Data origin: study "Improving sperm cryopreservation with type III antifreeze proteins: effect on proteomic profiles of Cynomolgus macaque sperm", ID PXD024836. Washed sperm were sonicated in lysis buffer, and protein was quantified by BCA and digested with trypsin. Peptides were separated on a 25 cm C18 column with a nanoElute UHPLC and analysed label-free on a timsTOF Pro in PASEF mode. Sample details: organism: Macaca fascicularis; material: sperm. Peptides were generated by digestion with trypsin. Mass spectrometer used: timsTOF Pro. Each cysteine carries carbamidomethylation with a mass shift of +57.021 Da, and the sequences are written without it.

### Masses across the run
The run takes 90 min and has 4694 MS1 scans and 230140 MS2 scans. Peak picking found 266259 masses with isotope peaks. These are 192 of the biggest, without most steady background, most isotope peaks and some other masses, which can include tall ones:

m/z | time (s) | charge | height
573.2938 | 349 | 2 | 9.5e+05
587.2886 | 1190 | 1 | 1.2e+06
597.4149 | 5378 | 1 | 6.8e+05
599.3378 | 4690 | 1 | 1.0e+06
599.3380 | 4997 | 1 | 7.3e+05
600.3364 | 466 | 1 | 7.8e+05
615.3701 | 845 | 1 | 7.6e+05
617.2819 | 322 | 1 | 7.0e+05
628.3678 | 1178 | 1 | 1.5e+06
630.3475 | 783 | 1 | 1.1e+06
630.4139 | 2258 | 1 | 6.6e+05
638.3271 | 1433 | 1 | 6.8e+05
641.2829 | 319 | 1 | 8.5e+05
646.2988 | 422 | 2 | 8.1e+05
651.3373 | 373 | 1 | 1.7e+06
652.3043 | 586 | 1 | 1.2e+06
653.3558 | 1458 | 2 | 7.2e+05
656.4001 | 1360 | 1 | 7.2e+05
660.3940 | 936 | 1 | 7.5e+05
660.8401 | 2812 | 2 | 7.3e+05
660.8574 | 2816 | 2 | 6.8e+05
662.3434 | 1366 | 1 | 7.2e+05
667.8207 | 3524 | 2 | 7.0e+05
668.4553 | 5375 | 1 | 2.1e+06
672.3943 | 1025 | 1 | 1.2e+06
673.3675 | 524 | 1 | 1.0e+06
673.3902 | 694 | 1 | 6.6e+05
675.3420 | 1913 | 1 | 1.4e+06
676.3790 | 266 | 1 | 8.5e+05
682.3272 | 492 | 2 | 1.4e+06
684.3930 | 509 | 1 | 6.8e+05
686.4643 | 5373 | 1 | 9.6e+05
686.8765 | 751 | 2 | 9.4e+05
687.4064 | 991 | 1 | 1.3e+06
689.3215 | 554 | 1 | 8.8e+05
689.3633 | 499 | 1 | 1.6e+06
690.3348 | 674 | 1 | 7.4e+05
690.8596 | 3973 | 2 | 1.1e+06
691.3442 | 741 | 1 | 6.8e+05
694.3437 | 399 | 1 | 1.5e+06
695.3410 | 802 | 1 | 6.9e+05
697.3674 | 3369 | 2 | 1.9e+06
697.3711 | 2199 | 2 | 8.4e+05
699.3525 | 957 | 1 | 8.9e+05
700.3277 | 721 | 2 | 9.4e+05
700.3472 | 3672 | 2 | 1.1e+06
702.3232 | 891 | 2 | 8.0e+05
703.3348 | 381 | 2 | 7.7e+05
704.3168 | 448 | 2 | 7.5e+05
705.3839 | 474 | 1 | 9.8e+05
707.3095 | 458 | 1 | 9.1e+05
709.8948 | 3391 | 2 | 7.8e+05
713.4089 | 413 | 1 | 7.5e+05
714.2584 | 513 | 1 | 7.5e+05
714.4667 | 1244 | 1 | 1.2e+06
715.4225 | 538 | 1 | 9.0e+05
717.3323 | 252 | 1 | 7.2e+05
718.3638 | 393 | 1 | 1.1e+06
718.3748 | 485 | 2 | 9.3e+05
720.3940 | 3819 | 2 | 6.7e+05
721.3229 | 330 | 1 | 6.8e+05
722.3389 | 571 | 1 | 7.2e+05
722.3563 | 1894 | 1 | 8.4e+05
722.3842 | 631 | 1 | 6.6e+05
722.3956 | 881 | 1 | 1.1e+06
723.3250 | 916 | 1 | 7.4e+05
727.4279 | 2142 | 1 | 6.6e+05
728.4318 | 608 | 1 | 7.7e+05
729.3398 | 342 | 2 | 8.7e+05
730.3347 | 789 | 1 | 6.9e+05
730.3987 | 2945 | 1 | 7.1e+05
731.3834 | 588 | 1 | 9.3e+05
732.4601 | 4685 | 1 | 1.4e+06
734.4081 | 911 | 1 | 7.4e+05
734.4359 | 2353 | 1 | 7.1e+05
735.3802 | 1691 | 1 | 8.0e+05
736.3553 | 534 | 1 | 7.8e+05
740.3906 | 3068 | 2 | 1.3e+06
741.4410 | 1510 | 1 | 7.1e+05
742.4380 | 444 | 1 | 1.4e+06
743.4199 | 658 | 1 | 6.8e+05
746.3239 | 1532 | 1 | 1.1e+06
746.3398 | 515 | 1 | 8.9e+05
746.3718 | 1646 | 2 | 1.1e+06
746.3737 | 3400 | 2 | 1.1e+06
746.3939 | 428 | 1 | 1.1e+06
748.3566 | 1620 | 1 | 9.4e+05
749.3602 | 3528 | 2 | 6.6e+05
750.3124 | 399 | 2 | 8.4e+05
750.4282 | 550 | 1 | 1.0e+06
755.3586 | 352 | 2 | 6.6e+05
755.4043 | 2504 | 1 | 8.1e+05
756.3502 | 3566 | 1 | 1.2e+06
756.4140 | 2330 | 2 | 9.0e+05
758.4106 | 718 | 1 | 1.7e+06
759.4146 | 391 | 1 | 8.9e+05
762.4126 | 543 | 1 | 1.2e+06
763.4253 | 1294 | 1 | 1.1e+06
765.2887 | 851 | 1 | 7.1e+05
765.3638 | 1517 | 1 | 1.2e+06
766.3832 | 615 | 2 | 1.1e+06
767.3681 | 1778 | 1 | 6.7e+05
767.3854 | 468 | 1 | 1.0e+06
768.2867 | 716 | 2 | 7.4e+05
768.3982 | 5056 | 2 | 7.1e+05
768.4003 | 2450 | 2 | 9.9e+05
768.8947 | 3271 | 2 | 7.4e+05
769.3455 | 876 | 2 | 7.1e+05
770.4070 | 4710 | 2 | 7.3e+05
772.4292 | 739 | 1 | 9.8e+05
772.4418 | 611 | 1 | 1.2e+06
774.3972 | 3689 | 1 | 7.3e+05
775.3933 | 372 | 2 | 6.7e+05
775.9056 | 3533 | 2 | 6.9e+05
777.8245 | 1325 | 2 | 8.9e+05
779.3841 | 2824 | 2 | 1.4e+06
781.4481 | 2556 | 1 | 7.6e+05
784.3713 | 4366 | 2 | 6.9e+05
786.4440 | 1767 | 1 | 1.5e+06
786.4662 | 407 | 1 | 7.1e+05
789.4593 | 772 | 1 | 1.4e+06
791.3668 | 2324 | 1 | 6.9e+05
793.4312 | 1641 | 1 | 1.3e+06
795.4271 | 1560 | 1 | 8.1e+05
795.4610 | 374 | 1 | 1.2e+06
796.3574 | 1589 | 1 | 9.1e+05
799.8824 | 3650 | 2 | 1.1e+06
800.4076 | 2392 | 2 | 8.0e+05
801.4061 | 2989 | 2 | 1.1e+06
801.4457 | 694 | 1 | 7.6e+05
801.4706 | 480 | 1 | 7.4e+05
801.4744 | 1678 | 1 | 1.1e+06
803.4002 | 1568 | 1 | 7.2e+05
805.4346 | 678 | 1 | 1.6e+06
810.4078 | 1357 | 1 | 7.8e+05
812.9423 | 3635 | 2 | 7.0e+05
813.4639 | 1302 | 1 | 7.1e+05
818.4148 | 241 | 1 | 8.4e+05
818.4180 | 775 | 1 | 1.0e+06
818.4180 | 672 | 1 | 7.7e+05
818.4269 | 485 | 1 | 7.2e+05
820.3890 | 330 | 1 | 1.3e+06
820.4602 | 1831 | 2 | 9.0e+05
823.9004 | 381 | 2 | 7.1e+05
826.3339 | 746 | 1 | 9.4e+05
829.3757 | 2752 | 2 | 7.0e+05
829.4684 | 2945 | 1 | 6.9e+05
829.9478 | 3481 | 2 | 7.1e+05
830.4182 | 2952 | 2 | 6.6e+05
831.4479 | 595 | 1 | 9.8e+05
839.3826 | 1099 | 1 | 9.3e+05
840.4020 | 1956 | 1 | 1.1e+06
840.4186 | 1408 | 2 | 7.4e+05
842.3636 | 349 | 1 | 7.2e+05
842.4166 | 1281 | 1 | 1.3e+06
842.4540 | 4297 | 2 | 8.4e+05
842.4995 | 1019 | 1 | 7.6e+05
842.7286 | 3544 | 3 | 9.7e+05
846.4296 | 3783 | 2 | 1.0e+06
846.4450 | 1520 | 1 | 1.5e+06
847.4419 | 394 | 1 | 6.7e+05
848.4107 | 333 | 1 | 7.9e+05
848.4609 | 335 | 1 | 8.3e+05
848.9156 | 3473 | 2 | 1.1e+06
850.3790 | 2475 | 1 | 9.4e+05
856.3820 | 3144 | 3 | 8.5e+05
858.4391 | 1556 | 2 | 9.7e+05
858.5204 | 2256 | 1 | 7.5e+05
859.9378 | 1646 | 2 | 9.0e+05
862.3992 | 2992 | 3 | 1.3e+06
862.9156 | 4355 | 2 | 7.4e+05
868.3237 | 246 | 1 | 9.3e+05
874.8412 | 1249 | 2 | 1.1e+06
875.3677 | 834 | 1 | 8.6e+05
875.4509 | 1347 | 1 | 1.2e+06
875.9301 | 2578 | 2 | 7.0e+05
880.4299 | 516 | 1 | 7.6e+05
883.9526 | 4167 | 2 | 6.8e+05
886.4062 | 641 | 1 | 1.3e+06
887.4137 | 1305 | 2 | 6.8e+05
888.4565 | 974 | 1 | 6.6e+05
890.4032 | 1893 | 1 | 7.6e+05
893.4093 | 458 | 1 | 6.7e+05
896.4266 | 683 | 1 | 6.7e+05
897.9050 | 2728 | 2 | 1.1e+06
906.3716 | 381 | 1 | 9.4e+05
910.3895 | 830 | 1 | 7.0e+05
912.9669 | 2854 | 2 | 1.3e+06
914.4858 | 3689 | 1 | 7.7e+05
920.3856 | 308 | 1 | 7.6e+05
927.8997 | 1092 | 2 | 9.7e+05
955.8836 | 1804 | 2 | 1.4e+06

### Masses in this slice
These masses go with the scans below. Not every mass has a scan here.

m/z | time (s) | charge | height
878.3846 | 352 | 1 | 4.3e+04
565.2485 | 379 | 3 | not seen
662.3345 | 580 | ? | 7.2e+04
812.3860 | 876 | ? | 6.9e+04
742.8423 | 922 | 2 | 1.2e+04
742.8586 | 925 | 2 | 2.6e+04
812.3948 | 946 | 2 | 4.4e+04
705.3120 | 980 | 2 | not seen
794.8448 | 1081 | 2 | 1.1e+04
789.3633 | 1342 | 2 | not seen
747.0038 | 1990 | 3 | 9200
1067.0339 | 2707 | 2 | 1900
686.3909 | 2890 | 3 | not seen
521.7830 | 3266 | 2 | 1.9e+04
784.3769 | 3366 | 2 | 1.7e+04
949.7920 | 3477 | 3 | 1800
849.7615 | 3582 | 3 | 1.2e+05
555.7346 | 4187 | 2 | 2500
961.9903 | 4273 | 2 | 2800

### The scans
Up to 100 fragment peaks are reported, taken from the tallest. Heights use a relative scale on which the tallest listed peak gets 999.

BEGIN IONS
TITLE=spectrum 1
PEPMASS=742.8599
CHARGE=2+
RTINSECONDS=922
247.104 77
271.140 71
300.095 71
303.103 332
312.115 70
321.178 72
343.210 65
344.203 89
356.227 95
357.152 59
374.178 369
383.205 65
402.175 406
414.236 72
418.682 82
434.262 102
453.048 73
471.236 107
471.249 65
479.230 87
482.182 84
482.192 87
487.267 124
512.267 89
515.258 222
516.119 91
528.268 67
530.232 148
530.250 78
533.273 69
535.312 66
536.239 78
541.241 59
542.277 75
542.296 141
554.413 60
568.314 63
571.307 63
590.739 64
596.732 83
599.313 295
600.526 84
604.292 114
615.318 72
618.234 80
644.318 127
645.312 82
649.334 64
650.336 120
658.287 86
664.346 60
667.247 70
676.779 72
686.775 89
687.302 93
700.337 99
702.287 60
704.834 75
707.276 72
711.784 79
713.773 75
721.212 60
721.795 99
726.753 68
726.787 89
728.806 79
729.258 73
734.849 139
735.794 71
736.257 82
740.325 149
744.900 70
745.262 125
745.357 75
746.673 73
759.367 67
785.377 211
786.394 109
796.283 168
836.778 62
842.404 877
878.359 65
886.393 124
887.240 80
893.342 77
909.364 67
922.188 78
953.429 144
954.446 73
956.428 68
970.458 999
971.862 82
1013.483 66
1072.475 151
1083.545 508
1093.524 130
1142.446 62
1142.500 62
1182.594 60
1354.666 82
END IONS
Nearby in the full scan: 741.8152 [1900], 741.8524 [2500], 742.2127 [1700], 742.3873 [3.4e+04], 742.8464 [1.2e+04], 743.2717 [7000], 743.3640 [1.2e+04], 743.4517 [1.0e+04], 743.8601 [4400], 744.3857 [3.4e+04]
Putative IDs: {"MGNVLQGGEGQAPAR": 0.99}
Labelled peaks:
- 303.103: b3
- 343.210: y3
- 402.175: b4
- 414.236: y4
- 487.267: a5
- 515.258: b5
- 533.273: y11-H2O 2+
- 542.277: y11 2+
- 542.296: y5
- 599.313: y6
- 700.337: b7
- 740.325: b8-NH3
- 785.377: y8
- 842.404: y9
- 886.393: b9
- 953.429: y10-NH3
- 970.458: y10
- 1083.545: y11
- 1142.500: b12
- 1182.594: y12

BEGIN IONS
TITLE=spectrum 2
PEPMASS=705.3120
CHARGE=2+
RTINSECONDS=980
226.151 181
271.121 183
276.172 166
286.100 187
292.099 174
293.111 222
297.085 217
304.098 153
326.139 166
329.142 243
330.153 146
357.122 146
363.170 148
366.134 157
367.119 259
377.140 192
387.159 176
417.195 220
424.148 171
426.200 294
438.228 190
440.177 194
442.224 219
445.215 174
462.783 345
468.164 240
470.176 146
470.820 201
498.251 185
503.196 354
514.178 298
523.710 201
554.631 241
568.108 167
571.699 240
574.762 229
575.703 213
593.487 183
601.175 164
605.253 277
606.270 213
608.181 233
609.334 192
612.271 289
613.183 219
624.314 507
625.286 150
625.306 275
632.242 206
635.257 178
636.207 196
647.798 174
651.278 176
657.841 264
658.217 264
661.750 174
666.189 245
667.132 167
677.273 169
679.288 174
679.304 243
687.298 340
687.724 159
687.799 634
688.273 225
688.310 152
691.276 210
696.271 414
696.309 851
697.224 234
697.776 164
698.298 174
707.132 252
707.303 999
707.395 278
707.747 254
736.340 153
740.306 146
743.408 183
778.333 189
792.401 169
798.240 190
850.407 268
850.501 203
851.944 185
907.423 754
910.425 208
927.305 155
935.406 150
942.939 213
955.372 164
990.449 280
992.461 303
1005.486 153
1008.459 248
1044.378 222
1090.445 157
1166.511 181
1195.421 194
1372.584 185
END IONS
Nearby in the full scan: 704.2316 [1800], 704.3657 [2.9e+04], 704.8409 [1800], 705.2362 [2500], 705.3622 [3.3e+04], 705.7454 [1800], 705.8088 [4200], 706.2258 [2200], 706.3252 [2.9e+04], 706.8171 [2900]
Putative IDs: {"QDSATGPEWYQK": 0.90}
Labelled peaks:
- 417.195: y6-NH3 2+
- 438.228: y3
- 445.215: y7-H2O 2+
- 503.196: b5
- 574.762: y10-H2O 2+
- 624.314: y4
- 696.309: precursor-H2O 2+
- 736.340: y5-NH3
- 850.407: y6
- 907.423: y7
- 955.372: b9-NH3
- 990.449: y8-H2O
- 1008.459: y8

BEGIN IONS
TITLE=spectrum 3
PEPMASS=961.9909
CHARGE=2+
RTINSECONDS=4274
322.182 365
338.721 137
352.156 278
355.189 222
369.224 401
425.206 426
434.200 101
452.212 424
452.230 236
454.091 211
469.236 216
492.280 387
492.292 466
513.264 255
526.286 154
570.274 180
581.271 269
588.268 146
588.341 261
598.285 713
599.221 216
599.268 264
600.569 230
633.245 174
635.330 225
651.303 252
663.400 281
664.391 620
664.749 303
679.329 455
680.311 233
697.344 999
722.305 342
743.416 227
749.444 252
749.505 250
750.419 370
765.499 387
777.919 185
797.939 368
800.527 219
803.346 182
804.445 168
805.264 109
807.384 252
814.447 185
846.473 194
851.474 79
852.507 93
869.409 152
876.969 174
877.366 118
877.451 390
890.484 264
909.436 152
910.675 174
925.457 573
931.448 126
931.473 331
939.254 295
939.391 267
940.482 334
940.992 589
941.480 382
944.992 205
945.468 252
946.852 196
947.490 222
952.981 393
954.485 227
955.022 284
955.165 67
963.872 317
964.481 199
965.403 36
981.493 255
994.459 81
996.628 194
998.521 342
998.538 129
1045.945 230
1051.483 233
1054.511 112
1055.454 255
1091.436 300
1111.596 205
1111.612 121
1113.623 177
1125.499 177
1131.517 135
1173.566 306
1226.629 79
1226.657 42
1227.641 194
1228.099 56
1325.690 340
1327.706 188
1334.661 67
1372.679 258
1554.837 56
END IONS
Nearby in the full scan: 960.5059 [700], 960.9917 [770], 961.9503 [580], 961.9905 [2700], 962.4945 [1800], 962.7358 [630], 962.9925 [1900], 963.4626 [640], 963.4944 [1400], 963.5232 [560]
Putative IDs: {"GNPTVEVDLFTSK(carb)GLFR": 0.90}
Labelled peaks:
- 322.182: y2
- 352.156: b4-H2O
- 452.212: b5-NH3
- 469.236: b5
- 492.292: y4
- 526.286: internal PTVEV
- 598.285: b6
- 663.400: y5
- 679.329: b7-H2O
- 680.311: b7-NH3
- 697.344: b7
- 750.419: y6
- 851.474: y7
- 925.457: b9
- 952.981: precursor-H2O 2+
- 981.493: y8-NH3
- 998.538: y8
- 1054.511: b10-H2O
- 1111.612: y9
- 1173.566: b11
- 1226.657: y10
- 1325.690: y11

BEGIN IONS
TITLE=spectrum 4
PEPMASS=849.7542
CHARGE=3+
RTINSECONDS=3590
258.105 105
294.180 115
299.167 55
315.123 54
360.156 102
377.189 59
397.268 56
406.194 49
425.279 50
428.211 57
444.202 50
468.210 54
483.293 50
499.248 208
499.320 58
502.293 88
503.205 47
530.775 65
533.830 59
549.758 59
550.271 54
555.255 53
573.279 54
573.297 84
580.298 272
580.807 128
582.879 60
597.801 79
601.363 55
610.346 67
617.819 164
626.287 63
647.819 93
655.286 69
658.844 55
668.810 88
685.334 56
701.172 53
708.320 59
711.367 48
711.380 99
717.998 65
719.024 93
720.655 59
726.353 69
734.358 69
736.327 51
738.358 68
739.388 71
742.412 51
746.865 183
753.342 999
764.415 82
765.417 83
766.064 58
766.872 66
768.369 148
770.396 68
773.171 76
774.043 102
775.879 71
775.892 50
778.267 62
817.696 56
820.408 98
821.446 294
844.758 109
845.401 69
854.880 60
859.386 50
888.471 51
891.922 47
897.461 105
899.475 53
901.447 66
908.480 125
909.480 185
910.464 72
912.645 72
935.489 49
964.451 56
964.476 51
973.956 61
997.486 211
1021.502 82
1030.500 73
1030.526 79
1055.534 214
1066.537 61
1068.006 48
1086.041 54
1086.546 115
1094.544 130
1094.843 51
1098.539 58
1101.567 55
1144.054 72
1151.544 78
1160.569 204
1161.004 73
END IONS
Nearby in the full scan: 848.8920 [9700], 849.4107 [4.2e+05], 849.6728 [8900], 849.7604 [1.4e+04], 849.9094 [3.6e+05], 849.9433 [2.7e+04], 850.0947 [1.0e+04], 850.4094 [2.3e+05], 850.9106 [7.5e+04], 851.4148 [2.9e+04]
Putative IDs: {"DIMQQNLELHNLTPNTEYVFK": 0.90}
Labelled peaks:
- 294.180: y2
- 360.156: b3
- 499.248: y8 2+
- 597.801: y10-NH3 2+
- 668.810: b11 2+
- 766.872: b13-H2O 2+
- 775.879: b13 2+
- 909.480: y15 2+
- 997.486: y8
- 1021.502: y17-H2O 2+
- 1030.526: y17 2+
- 1086.041: y18-NH3 2+
- 1086.546: y18-NH3 2+ iso1
- 1094.544: y18 2+
- 1098.539: y9
- 1151.544: y19-NH3 2+
Likely also present: THTQDAVPLTLGQEFSGYVQQVK/3 at m/z 849.43, with y4 502.293, y5 601.363, b7 753.342, y7 821.446, y8 908.480

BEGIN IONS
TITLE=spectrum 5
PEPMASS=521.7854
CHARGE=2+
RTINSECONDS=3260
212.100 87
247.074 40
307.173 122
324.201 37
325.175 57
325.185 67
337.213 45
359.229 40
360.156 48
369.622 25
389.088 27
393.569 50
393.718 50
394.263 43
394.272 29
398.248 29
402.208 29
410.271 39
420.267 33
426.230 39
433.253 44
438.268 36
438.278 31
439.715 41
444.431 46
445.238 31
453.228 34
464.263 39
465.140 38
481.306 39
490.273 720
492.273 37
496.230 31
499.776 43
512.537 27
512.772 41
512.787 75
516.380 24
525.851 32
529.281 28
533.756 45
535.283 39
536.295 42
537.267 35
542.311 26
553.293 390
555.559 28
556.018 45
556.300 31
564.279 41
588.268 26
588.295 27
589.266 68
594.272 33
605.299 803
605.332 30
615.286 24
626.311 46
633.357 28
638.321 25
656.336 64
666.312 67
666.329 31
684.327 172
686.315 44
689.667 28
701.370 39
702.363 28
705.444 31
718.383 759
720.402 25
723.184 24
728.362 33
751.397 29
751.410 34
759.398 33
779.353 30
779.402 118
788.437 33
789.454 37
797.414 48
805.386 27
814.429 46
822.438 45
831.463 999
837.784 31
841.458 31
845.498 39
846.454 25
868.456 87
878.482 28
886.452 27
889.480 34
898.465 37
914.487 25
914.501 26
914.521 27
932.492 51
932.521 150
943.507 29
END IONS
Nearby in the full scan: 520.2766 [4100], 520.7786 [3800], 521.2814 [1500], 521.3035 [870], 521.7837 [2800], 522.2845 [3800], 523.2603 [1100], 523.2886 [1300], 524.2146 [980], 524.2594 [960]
Putative IDs: {"QT(-h2o)LLDMIAR": 0.75, "anything else": 0.25}
Labelled peaks:
- 212.100: b2
- 247.074: internal DM
- 307.173: b3-H2O
- 325.185: b3
- 359.229: y3
- 360.156: internal LDM
- 410.271: a4
- 438.268: b4
- 490.273: y4
- 512.787: precursor-H2O 2+
- 535.283: b5-H2O
- 553.293: b5
- 588.268: y5-NH3
- 605.299: y5
- 656.336: a6
- 666.329: b6-H2O
- 684.327: b6
- 701.370: y6-NH3
- 718.383: y6
- 779.402: b7-H2O
- 797.414: b7
- 814.429: y7-NH3
- 831.463: y7
- 868.456: b8
- 914.521: y8

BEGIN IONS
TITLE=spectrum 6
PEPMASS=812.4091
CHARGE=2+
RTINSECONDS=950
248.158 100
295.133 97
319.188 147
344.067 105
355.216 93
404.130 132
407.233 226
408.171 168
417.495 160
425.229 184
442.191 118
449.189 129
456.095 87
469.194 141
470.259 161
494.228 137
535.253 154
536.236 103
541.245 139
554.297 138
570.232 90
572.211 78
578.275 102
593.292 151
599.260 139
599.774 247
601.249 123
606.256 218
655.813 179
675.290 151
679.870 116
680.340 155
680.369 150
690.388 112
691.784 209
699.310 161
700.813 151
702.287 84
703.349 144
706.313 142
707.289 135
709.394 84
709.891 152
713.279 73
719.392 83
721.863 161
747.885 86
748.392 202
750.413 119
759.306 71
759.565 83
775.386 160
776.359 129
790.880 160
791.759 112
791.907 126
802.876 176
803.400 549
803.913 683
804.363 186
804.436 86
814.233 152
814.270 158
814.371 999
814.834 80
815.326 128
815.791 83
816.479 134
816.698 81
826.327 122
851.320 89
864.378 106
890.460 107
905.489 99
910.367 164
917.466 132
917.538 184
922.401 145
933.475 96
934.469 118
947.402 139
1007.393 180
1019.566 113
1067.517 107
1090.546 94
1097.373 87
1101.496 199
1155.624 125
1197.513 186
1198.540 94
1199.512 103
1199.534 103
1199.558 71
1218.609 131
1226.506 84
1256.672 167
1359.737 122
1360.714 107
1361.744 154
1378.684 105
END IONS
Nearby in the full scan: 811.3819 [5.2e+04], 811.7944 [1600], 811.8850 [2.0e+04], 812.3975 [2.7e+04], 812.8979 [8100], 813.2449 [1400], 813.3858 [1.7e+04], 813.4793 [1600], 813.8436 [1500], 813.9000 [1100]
Putative IDs: {"EHTTHTLLVGESATK": 0.65, "anything else": 0.35}
Labelled peaks:
- 248.158: y2
- 319.188: y3
- 469.194: b4
- 606.256: b5
- 747.885: y14 2+
- 803.400: precursor-H2O 2+
- 803.913: precursor-NH3 2+
- 804.436: y8
- 917.538: y9
- 933.475: b8
- 1155.624: y11
- 1218.609: b11
- 1256.672: y12

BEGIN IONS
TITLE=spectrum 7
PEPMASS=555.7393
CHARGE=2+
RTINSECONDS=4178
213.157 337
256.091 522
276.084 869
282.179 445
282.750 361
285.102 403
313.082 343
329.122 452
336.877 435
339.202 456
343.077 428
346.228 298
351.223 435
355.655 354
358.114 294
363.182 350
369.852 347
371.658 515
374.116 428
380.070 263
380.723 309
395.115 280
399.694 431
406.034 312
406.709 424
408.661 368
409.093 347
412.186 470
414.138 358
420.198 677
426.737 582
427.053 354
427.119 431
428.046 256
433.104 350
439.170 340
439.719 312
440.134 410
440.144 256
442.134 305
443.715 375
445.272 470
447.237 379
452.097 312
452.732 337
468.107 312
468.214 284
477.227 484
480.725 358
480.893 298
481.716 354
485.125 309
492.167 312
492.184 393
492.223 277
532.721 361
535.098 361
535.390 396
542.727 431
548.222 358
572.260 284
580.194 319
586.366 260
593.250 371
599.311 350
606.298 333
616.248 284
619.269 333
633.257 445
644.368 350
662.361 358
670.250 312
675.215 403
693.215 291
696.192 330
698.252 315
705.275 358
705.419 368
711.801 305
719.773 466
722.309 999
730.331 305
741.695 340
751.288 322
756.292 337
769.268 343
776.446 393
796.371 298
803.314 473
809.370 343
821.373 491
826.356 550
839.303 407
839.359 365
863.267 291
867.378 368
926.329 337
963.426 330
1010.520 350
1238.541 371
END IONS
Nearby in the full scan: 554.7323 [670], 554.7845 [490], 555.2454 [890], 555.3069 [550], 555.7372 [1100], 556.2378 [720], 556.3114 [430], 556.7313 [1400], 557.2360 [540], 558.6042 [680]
Putative IDs: no reliable match

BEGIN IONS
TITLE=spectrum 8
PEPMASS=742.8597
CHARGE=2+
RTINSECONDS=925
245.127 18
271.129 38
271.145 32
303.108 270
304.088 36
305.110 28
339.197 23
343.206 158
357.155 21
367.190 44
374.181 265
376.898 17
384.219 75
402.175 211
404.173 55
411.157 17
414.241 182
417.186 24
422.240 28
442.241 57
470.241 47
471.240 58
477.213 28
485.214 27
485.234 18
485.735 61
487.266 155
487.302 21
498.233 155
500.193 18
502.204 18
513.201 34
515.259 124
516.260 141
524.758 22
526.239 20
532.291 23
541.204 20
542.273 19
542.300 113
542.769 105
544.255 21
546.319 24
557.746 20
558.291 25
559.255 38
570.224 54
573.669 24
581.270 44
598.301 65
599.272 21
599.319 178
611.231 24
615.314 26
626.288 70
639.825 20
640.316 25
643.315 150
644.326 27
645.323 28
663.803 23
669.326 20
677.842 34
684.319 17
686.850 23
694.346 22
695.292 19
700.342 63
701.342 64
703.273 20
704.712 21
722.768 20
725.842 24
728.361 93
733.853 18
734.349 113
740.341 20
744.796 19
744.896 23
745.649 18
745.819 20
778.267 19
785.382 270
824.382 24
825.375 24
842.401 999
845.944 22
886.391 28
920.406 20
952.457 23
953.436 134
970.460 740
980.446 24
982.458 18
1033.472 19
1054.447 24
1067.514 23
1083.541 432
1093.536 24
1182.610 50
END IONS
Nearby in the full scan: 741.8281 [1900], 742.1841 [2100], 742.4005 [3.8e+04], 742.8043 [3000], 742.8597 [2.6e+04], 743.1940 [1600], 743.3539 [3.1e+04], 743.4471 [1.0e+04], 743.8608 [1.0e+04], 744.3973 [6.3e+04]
The same precursor as scan 1 and at about the same time. The peaks in common include that scan's y5, y6, y8, y9, y10, y11, y11 2+ and y12.
Putative IDs: {"MGNVLQGGEGQAPAR": 0.99}
Labelled peaks:
- 303.108: b3
- 343.206: y3
- 374.181: a4
- 384.219: internal GNVL
- 402.175: b4
- 414.241: y4
- 485.735: y10 2+
- 487.266: a5
- 498.233: b5-NH3
- 515.259: b5
- 542.273: y11 2+
- 542.300: y5
- 599.319: y6
- 626.288: b6-NH3
- 639.825: y13-H2O 2+
- 640.316: y13-NH3 2+
- 643.315: b6
- 700.342: b7
- 728.361: y7
- 733.853: precursor-H2O 2+
- 734.349: precursor-NH3 2+
- 785.382: y8
- 825.375: y9-NH3
- 842.401: y9
- 886.391: b9
- 952.457: y10-H2O
- 953.436: y10-NH3
- 970.460: y10
- 1054.447: b11-NH3
- 1083.541: y11
- 1182.610: y12

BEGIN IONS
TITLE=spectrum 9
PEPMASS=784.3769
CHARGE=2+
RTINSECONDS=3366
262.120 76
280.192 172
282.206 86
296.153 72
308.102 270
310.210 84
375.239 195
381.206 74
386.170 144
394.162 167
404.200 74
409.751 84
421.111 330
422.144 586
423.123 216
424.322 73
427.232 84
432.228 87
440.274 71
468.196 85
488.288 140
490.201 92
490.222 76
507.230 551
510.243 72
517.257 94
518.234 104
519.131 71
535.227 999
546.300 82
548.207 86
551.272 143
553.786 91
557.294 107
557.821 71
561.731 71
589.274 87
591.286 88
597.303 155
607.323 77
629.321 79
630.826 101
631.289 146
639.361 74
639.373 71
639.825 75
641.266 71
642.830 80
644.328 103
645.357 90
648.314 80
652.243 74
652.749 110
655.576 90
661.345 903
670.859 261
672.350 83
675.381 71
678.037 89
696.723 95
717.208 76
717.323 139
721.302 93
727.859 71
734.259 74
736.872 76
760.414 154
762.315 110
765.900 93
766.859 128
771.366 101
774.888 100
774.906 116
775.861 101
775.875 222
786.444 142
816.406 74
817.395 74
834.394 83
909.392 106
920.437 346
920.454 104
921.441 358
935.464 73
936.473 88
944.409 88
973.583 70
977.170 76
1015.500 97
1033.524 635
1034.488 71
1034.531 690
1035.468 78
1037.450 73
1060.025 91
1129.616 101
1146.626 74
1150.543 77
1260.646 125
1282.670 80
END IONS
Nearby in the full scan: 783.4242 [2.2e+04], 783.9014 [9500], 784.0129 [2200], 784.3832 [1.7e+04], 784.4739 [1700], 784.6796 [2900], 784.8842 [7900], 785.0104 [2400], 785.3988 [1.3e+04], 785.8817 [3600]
Putative IDs: {"CFNILCVGETGIGK": 0.90}
Labelled peaks:
- 308.102: b2
- 422.144: b3
- 507.230: a4
- 517.257: y10 2+
- 535.227: b4
- 630.826: y12 2+
- 631.289: b5-NH3
- 644.328: y7-NH3
- 648.314: b5
- 661.345: y7
- 760.414: y8
- 775.875: precursor-NH3 2+
- 920.454: y9
- 1015.500: y10-H2O
- 1033.524: y10
- 1034.531: y10 iso1
- 1146.626: y11
- 1260.646: y12

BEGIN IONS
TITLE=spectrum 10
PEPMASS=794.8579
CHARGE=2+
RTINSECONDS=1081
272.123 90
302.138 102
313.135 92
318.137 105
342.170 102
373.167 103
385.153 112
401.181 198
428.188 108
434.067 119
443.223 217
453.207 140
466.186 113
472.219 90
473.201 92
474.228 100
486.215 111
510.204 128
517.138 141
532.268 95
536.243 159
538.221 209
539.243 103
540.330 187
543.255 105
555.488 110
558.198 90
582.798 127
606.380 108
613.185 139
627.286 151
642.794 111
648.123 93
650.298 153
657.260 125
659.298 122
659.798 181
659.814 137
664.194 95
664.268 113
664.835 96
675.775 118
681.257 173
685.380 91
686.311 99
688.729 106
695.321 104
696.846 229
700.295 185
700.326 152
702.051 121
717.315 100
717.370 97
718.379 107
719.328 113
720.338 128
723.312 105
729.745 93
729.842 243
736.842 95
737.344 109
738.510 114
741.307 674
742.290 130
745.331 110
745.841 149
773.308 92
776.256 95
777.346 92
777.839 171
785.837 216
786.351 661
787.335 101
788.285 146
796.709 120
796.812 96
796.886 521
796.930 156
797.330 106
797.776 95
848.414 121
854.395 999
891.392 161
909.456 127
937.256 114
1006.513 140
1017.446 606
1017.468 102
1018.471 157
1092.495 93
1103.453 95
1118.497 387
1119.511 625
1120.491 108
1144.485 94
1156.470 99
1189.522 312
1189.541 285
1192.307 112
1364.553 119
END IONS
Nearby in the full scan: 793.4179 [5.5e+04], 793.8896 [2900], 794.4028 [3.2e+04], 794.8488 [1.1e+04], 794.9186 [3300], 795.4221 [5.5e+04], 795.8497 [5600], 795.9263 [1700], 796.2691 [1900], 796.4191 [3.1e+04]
Putative IDs: {"EAAQATYIDSYNSR": 0.90}
Labelled peaks:
- 272.123: b3
- 453.207: b5-H2O
- 650.298: y11-H2O 2+
- 659.298: y11 2+
- 659.798: y11 2+ iso1
- 686.311: y12-NH3 2+
- 717.315: b7-H2O
- 723.312: y6-H2O
- 741.307: y6
- 786.351: precursor-NH3 2+
- 848.414: b8
- 854.395: y7
- 1017.468: y8
- 1118.497: y9
- 1189.541: y10

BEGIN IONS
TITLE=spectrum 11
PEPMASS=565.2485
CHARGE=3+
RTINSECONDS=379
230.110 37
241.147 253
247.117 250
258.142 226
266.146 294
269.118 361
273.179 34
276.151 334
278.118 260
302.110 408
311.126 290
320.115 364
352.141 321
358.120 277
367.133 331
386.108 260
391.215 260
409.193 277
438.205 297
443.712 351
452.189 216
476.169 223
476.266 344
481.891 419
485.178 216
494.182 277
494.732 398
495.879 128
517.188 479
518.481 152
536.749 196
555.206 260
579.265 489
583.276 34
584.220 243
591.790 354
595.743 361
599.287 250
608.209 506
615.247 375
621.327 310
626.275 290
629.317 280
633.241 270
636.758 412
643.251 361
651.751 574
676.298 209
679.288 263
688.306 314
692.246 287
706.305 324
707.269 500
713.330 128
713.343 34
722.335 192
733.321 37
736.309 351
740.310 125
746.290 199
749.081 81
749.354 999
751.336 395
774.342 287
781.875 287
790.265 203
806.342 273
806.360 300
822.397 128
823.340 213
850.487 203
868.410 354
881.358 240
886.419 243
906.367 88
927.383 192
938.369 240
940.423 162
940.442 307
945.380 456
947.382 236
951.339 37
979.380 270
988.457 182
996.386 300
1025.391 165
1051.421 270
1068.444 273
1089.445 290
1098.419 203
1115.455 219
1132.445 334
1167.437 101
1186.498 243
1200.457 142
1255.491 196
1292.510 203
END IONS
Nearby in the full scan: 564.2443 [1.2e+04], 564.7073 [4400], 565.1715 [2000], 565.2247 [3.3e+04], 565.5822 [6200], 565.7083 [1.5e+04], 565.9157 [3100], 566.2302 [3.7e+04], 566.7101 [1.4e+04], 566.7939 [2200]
Putative IDs: {"SYS(-h2o)CQVTHEGSTVEK": 0.70, "S(-h2o)YSCQVTHEGSTVEK": 0.15, "anything else": 0.15}
Positional isomers that this scan does not fully resolve.
Labelled peaks for the leading candidate:
- 258.142: y2-H2O
- 276.151: y2
- 302.110: b3-H2O
- 320.115: b3
- 443.712: y8 2+
- 476.266: y4
- 599.287: y11-NH3 2+
- 608.209: b5
- 651.751: b12-NH3 2+
- 679.288: y12-NH3 2+
- 707.269: b6
- 713.330: y13-H2O 2+
- 722.335: y13 2+
- 749.354: y7
- 868.410: y8-H2O
- 886.419: y8
- 927.383: b8-H2O
- 945.380: b8
- 1200.457: b11-H2O

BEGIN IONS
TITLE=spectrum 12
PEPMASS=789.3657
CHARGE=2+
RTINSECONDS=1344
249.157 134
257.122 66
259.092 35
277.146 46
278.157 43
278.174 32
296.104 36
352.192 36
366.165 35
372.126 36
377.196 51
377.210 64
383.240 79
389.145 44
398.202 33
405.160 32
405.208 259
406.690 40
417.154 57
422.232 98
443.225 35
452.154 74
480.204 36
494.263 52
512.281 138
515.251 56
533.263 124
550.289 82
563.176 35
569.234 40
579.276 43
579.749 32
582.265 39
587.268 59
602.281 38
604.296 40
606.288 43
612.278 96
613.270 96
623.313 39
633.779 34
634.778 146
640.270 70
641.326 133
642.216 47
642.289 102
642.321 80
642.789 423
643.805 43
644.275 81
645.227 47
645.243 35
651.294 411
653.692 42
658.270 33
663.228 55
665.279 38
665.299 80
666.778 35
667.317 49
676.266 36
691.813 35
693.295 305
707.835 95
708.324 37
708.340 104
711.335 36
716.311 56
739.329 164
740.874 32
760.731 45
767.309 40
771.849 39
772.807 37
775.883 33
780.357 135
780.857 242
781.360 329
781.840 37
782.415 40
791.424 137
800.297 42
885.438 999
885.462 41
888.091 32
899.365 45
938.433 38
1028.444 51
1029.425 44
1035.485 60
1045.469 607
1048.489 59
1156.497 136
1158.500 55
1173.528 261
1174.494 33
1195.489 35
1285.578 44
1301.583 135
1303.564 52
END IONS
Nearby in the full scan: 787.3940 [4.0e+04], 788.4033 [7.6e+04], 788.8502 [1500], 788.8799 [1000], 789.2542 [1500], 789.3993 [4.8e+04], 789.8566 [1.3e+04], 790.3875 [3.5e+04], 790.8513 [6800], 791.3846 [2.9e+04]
Putative IDs: {"YLQQCPFEEHVK": 0.99}
Labelled peaks:
- 249.157: a2
- 257.122: internal QQ
- 259.092: internal EE
- 377.210: a3
- 383.240: y3
- 405.208: b3
- 417.154: internal QQC
- 443.225: y7 2+
- 494.263: y4-H2O
- 512.281: y4
- 515.251: b4-H2O
- 533.263: b4
- 587.268: y9 2+
- 623.313: y5-H2O
- 640.270: internal PFEEH
- 641.326: y5
- 642.289: y10-H2O 2+
- 642.789: y10-NH3 2+
- 651.294: y10 2+
- 658.270: b10-NH3 2+
- 665.299: a5
- 666.778: b10 2+
- 676.266: b5-NH3
- 693.295: b5
- 707.835: y11 2+
- 708.340: y11 2+ iso1
- 716.311: b11 2+
- 739.329: internal PFEEHV
- 780.357: precursor-H2O 2+
- 780.857: precursor-NH3 2+
- 781.360: precursor-NH3 2+ iso1
- 885.438: y7
- 1028.444: y8-NH3
- 1045.469: y8
- 1156.497: y9-NH3
- 1173.528: y9
- 1195.489: b9
- 1301.583: y10

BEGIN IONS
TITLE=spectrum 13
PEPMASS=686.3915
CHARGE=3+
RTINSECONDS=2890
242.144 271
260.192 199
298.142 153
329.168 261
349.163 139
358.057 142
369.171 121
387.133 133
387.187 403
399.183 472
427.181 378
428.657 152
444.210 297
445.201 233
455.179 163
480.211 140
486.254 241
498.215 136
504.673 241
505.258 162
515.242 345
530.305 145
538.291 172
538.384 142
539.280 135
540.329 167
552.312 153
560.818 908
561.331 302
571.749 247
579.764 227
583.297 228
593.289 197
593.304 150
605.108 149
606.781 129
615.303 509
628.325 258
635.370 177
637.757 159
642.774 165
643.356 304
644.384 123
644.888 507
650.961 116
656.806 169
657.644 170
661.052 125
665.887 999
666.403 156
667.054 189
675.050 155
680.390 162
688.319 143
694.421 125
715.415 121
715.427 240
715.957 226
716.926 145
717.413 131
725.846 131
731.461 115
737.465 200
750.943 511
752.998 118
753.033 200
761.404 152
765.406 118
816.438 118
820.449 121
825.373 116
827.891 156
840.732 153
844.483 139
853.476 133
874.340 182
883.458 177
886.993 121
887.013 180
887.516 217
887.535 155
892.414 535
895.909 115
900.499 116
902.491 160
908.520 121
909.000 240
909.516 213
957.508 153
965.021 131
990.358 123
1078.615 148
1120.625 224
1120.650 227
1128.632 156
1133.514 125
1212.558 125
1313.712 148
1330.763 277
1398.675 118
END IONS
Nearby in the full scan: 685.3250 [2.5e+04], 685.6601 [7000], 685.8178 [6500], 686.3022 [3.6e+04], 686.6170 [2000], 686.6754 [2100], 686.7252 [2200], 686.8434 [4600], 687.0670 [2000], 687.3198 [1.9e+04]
Putative IDs: {"LQSDIAVPIPK(carb)DHQVLIK": 0.40, "anything else": 0.60}
Labelled peaks:
- 242.144: b2
- 260.192: y2
- 387.187: internal SDIA
- 427.181: b4-NH3
- 444.210: b4
- 539.280: b5-H2O
- 552.312: y9-NH3 2+
- 560.818: y9 2+
- 628.325: b6
- 665.887: y11 2+
- 680.390: precursor-H2O 3+
- 715.427: y12 2+
- 737.465: y6
- 750.943: y13 2+
- 908.520: y16 2+
- 1120.650: y9
- 1330.763: y11

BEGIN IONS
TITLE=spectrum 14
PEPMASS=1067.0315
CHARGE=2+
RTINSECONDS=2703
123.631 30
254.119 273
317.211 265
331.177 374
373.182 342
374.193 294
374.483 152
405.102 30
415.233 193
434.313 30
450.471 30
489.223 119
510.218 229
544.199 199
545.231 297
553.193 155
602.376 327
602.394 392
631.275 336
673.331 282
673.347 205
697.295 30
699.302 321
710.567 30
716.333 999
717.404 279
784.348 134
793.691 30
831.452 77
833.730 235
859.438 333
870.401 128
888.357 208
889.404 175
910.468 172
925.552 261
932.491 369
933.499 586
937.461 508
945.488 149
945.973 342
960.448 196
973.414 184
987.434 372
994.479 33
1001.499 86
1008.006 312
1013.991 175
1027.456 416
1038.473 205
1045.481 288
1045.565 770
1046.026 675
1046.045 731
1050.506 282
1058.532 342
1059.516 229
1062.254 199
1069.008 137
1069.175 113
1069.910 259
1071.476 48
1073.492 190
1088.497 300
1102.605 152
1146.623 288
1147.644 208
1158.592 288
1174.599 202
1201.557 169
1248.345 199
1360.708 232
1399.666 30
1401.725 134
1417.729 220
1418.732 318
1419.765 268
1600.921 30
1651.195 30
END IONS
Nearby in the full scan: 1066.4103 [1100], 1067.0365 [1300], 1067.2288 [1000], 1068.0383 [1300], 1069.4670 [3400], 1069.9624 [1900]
Putative IDs: {"MIQDGK(carb)GDVTITNDGATILK": 0.90}
Labelled peaks:
- 373.182: b3
- 545.231: b5
- 602.394: y6
- 699.302: b6-NH3
- 716.333: b6
- 717.404: y7
- 831.452: y8
- 932.491: y9
- 937.461: b18 2+
- 987.434: b9
- 1001.499: y19 2+
- 1045.565: y10
- 1058.532: precursor-NH3 2+
- 1071.476: b10-NH3
- 1088.497: b10
- 1146.623: y11
- 1201.557: b11
- 1360.708: y13
- 1399.666: b13-NH3
- 1417.729: y14
- 1418.732: y14 iso1

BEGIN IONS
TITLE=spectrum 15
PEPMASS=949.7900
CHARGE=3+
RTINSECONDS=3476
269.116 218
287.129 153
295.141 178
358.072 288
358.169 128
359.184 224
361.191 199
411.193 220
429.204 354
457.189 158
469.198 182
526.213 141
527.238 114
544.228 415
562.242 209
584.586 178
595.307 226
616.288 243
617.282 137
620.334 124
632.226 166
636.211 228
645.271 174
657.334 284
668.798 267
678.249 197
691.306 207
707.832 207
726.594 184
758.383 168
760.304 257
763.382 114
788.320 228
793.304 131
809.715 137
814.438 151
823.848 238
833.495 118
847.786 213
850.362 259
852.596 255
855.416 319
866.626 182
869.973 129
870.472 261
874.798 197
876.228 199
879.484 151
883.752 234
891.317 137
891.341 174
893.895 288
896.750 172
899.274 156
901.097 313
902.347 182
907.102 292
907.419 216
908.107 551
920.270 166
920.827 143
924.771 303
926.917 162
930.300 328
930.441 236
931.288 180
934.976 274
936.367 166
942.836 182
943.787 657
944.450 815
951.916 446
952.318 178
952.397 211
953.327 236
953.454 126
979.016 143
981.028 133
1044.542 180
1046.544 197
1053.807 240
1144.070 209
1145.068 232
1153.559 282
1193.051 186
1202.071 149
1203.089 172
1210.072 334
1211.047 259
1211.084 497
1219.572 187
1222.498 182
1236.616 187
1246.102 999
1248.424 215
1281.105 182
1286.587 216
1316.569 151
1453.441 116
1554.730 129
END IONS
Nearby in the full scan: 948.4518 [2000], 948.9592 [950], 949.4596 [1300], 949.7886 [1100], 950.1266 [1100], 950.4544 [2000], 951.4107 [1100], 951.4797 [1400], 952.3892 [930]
Putative IDs: {"GAGTAADTDMTTQLISSNLELHSLSTGR": 0.85, "anything else": 0.15}
Labelled peaks:
- 287.129: b4
- 358.169: b5
- 411.193: b6-H2O
- 429.204: b6
- 526.213: b7-H2O
- 544.228: b7
- 617.282: a8
- 620.334: y6
- 645.271: b8
- 657.334: y12 2+
- 760.304: b9
- 870.472: y8
- 891.341: b10
- 907.102: y26 3+
- 943.787: precursor-H2O 3+
- 979.016: y18 2+
- 1044.542: y19 2+
- 1144.070: y21-NH3 2+
- 1210.072: y22 2+
- 1236.616: y23-H2O 2+
- 1281.105: y24 2+
- 1316.569: b14-H2O

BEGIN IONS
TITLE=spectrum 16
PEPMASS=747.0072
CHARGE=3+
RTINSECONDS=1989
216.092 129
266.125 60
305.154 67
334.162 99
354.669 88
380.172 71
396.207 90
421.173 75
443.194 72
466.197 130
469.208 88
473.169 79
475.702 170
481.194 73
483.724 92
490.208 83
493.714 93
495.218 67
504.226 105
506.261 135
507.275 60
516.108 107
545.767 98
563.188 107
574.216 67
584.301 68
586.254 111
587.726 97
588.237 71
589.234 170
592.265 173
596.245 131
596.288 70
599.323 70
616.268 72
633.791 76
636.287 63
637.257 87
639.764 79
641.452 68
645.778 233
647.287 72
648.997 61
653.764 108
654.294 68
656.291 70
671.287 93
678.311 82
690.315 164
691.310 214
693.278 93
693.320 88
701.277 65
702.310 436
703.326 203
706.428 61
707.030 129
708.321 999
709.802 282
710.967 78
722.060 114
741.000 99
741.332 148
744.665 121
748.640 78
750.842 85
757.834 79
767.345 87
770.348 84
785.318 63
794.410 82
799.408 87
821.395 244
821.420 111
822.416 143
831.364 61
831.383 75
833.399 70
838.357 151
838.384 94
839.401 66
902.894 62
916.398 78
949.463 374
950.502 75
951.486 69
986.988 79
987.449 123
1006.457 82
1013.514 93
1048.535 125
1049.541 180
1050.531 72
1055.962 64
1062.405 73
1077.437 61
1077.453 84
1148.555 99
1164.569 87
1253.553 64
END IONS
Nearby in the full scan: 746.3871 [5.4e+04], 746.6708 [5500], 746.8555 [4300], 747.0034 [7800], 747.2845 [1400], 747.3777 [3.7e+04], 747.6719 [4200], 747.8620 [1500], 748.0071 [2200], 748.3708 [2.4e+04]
Putative IDs: {"KCN(deam)GGAINCTNVQISDSPFR": 0.85, "anything else": 0.15}
Labelled peaks:
- 305.154: y2-NH3
- 354.669: y6 2+
- 506.261: y4
- 587.726: b11-NH3 2+
- 589.234: b6
- 596.245: b11 2+
- 637.257: b12-NH3 2+
- 645.778: b12 2+
- 690.315: y6-H2O
- 691.310: y6-NH3
- 702.310: b7
- 703.326: y12-H2O 2+
- 708.321: y6
- 709.802: b13 2+
- 741.000: precursor-H2O 3+
- 741.332: precursor-NH3 3+
- 757.834: b14-NH3 2+
- 821.420: y7
- 949.463: y8
- 1048.535: y9
- 1055.962: y19 2+
- 1077.453: b10

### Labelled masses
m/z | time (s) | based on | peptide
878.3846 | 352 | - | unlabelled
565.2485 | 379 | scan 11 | SYS(-h2o)CQVTHEGSTVEK (site uncertain)
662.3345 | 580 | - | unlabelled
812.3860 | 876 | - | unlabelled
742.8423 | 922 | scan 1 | MGNVLQGGEGQAPAR
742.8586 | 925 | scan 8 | MGNVLQGGEGQAPAR
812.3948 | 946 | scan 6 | EHTTHTLLVGESATK (uncertain)
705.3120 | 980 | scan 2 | QDSATGPEWYQK
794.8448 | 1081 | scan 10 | EAAQATYIDSYNSR
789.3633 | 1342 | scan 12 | YLQQCPFEEHVK
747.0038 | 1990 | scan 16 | KCN(deam)GGAINCTNVQISDSPFR
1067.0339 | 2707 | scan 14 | MIQDGK(carb)GDVTITNDGATILK
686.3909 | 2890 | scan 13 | LQSDIAVPIPK(carb)DHQVLIK (only a guess)
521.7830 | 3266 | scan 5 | QT(-h2o)LLDMIAR (uncertain)
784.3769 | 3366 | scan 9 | CFNILCVGETGIGK
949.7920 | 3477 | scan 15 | GAGTAADTDMTTQLISSNLELHSLSTGR
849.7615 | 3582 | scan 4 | DIMQQNLELHNLTPNTEYVFK
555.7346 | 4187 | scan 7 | unlabelled
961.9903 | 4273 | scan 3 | GNPTVEVDLFTSK(carb)GLFR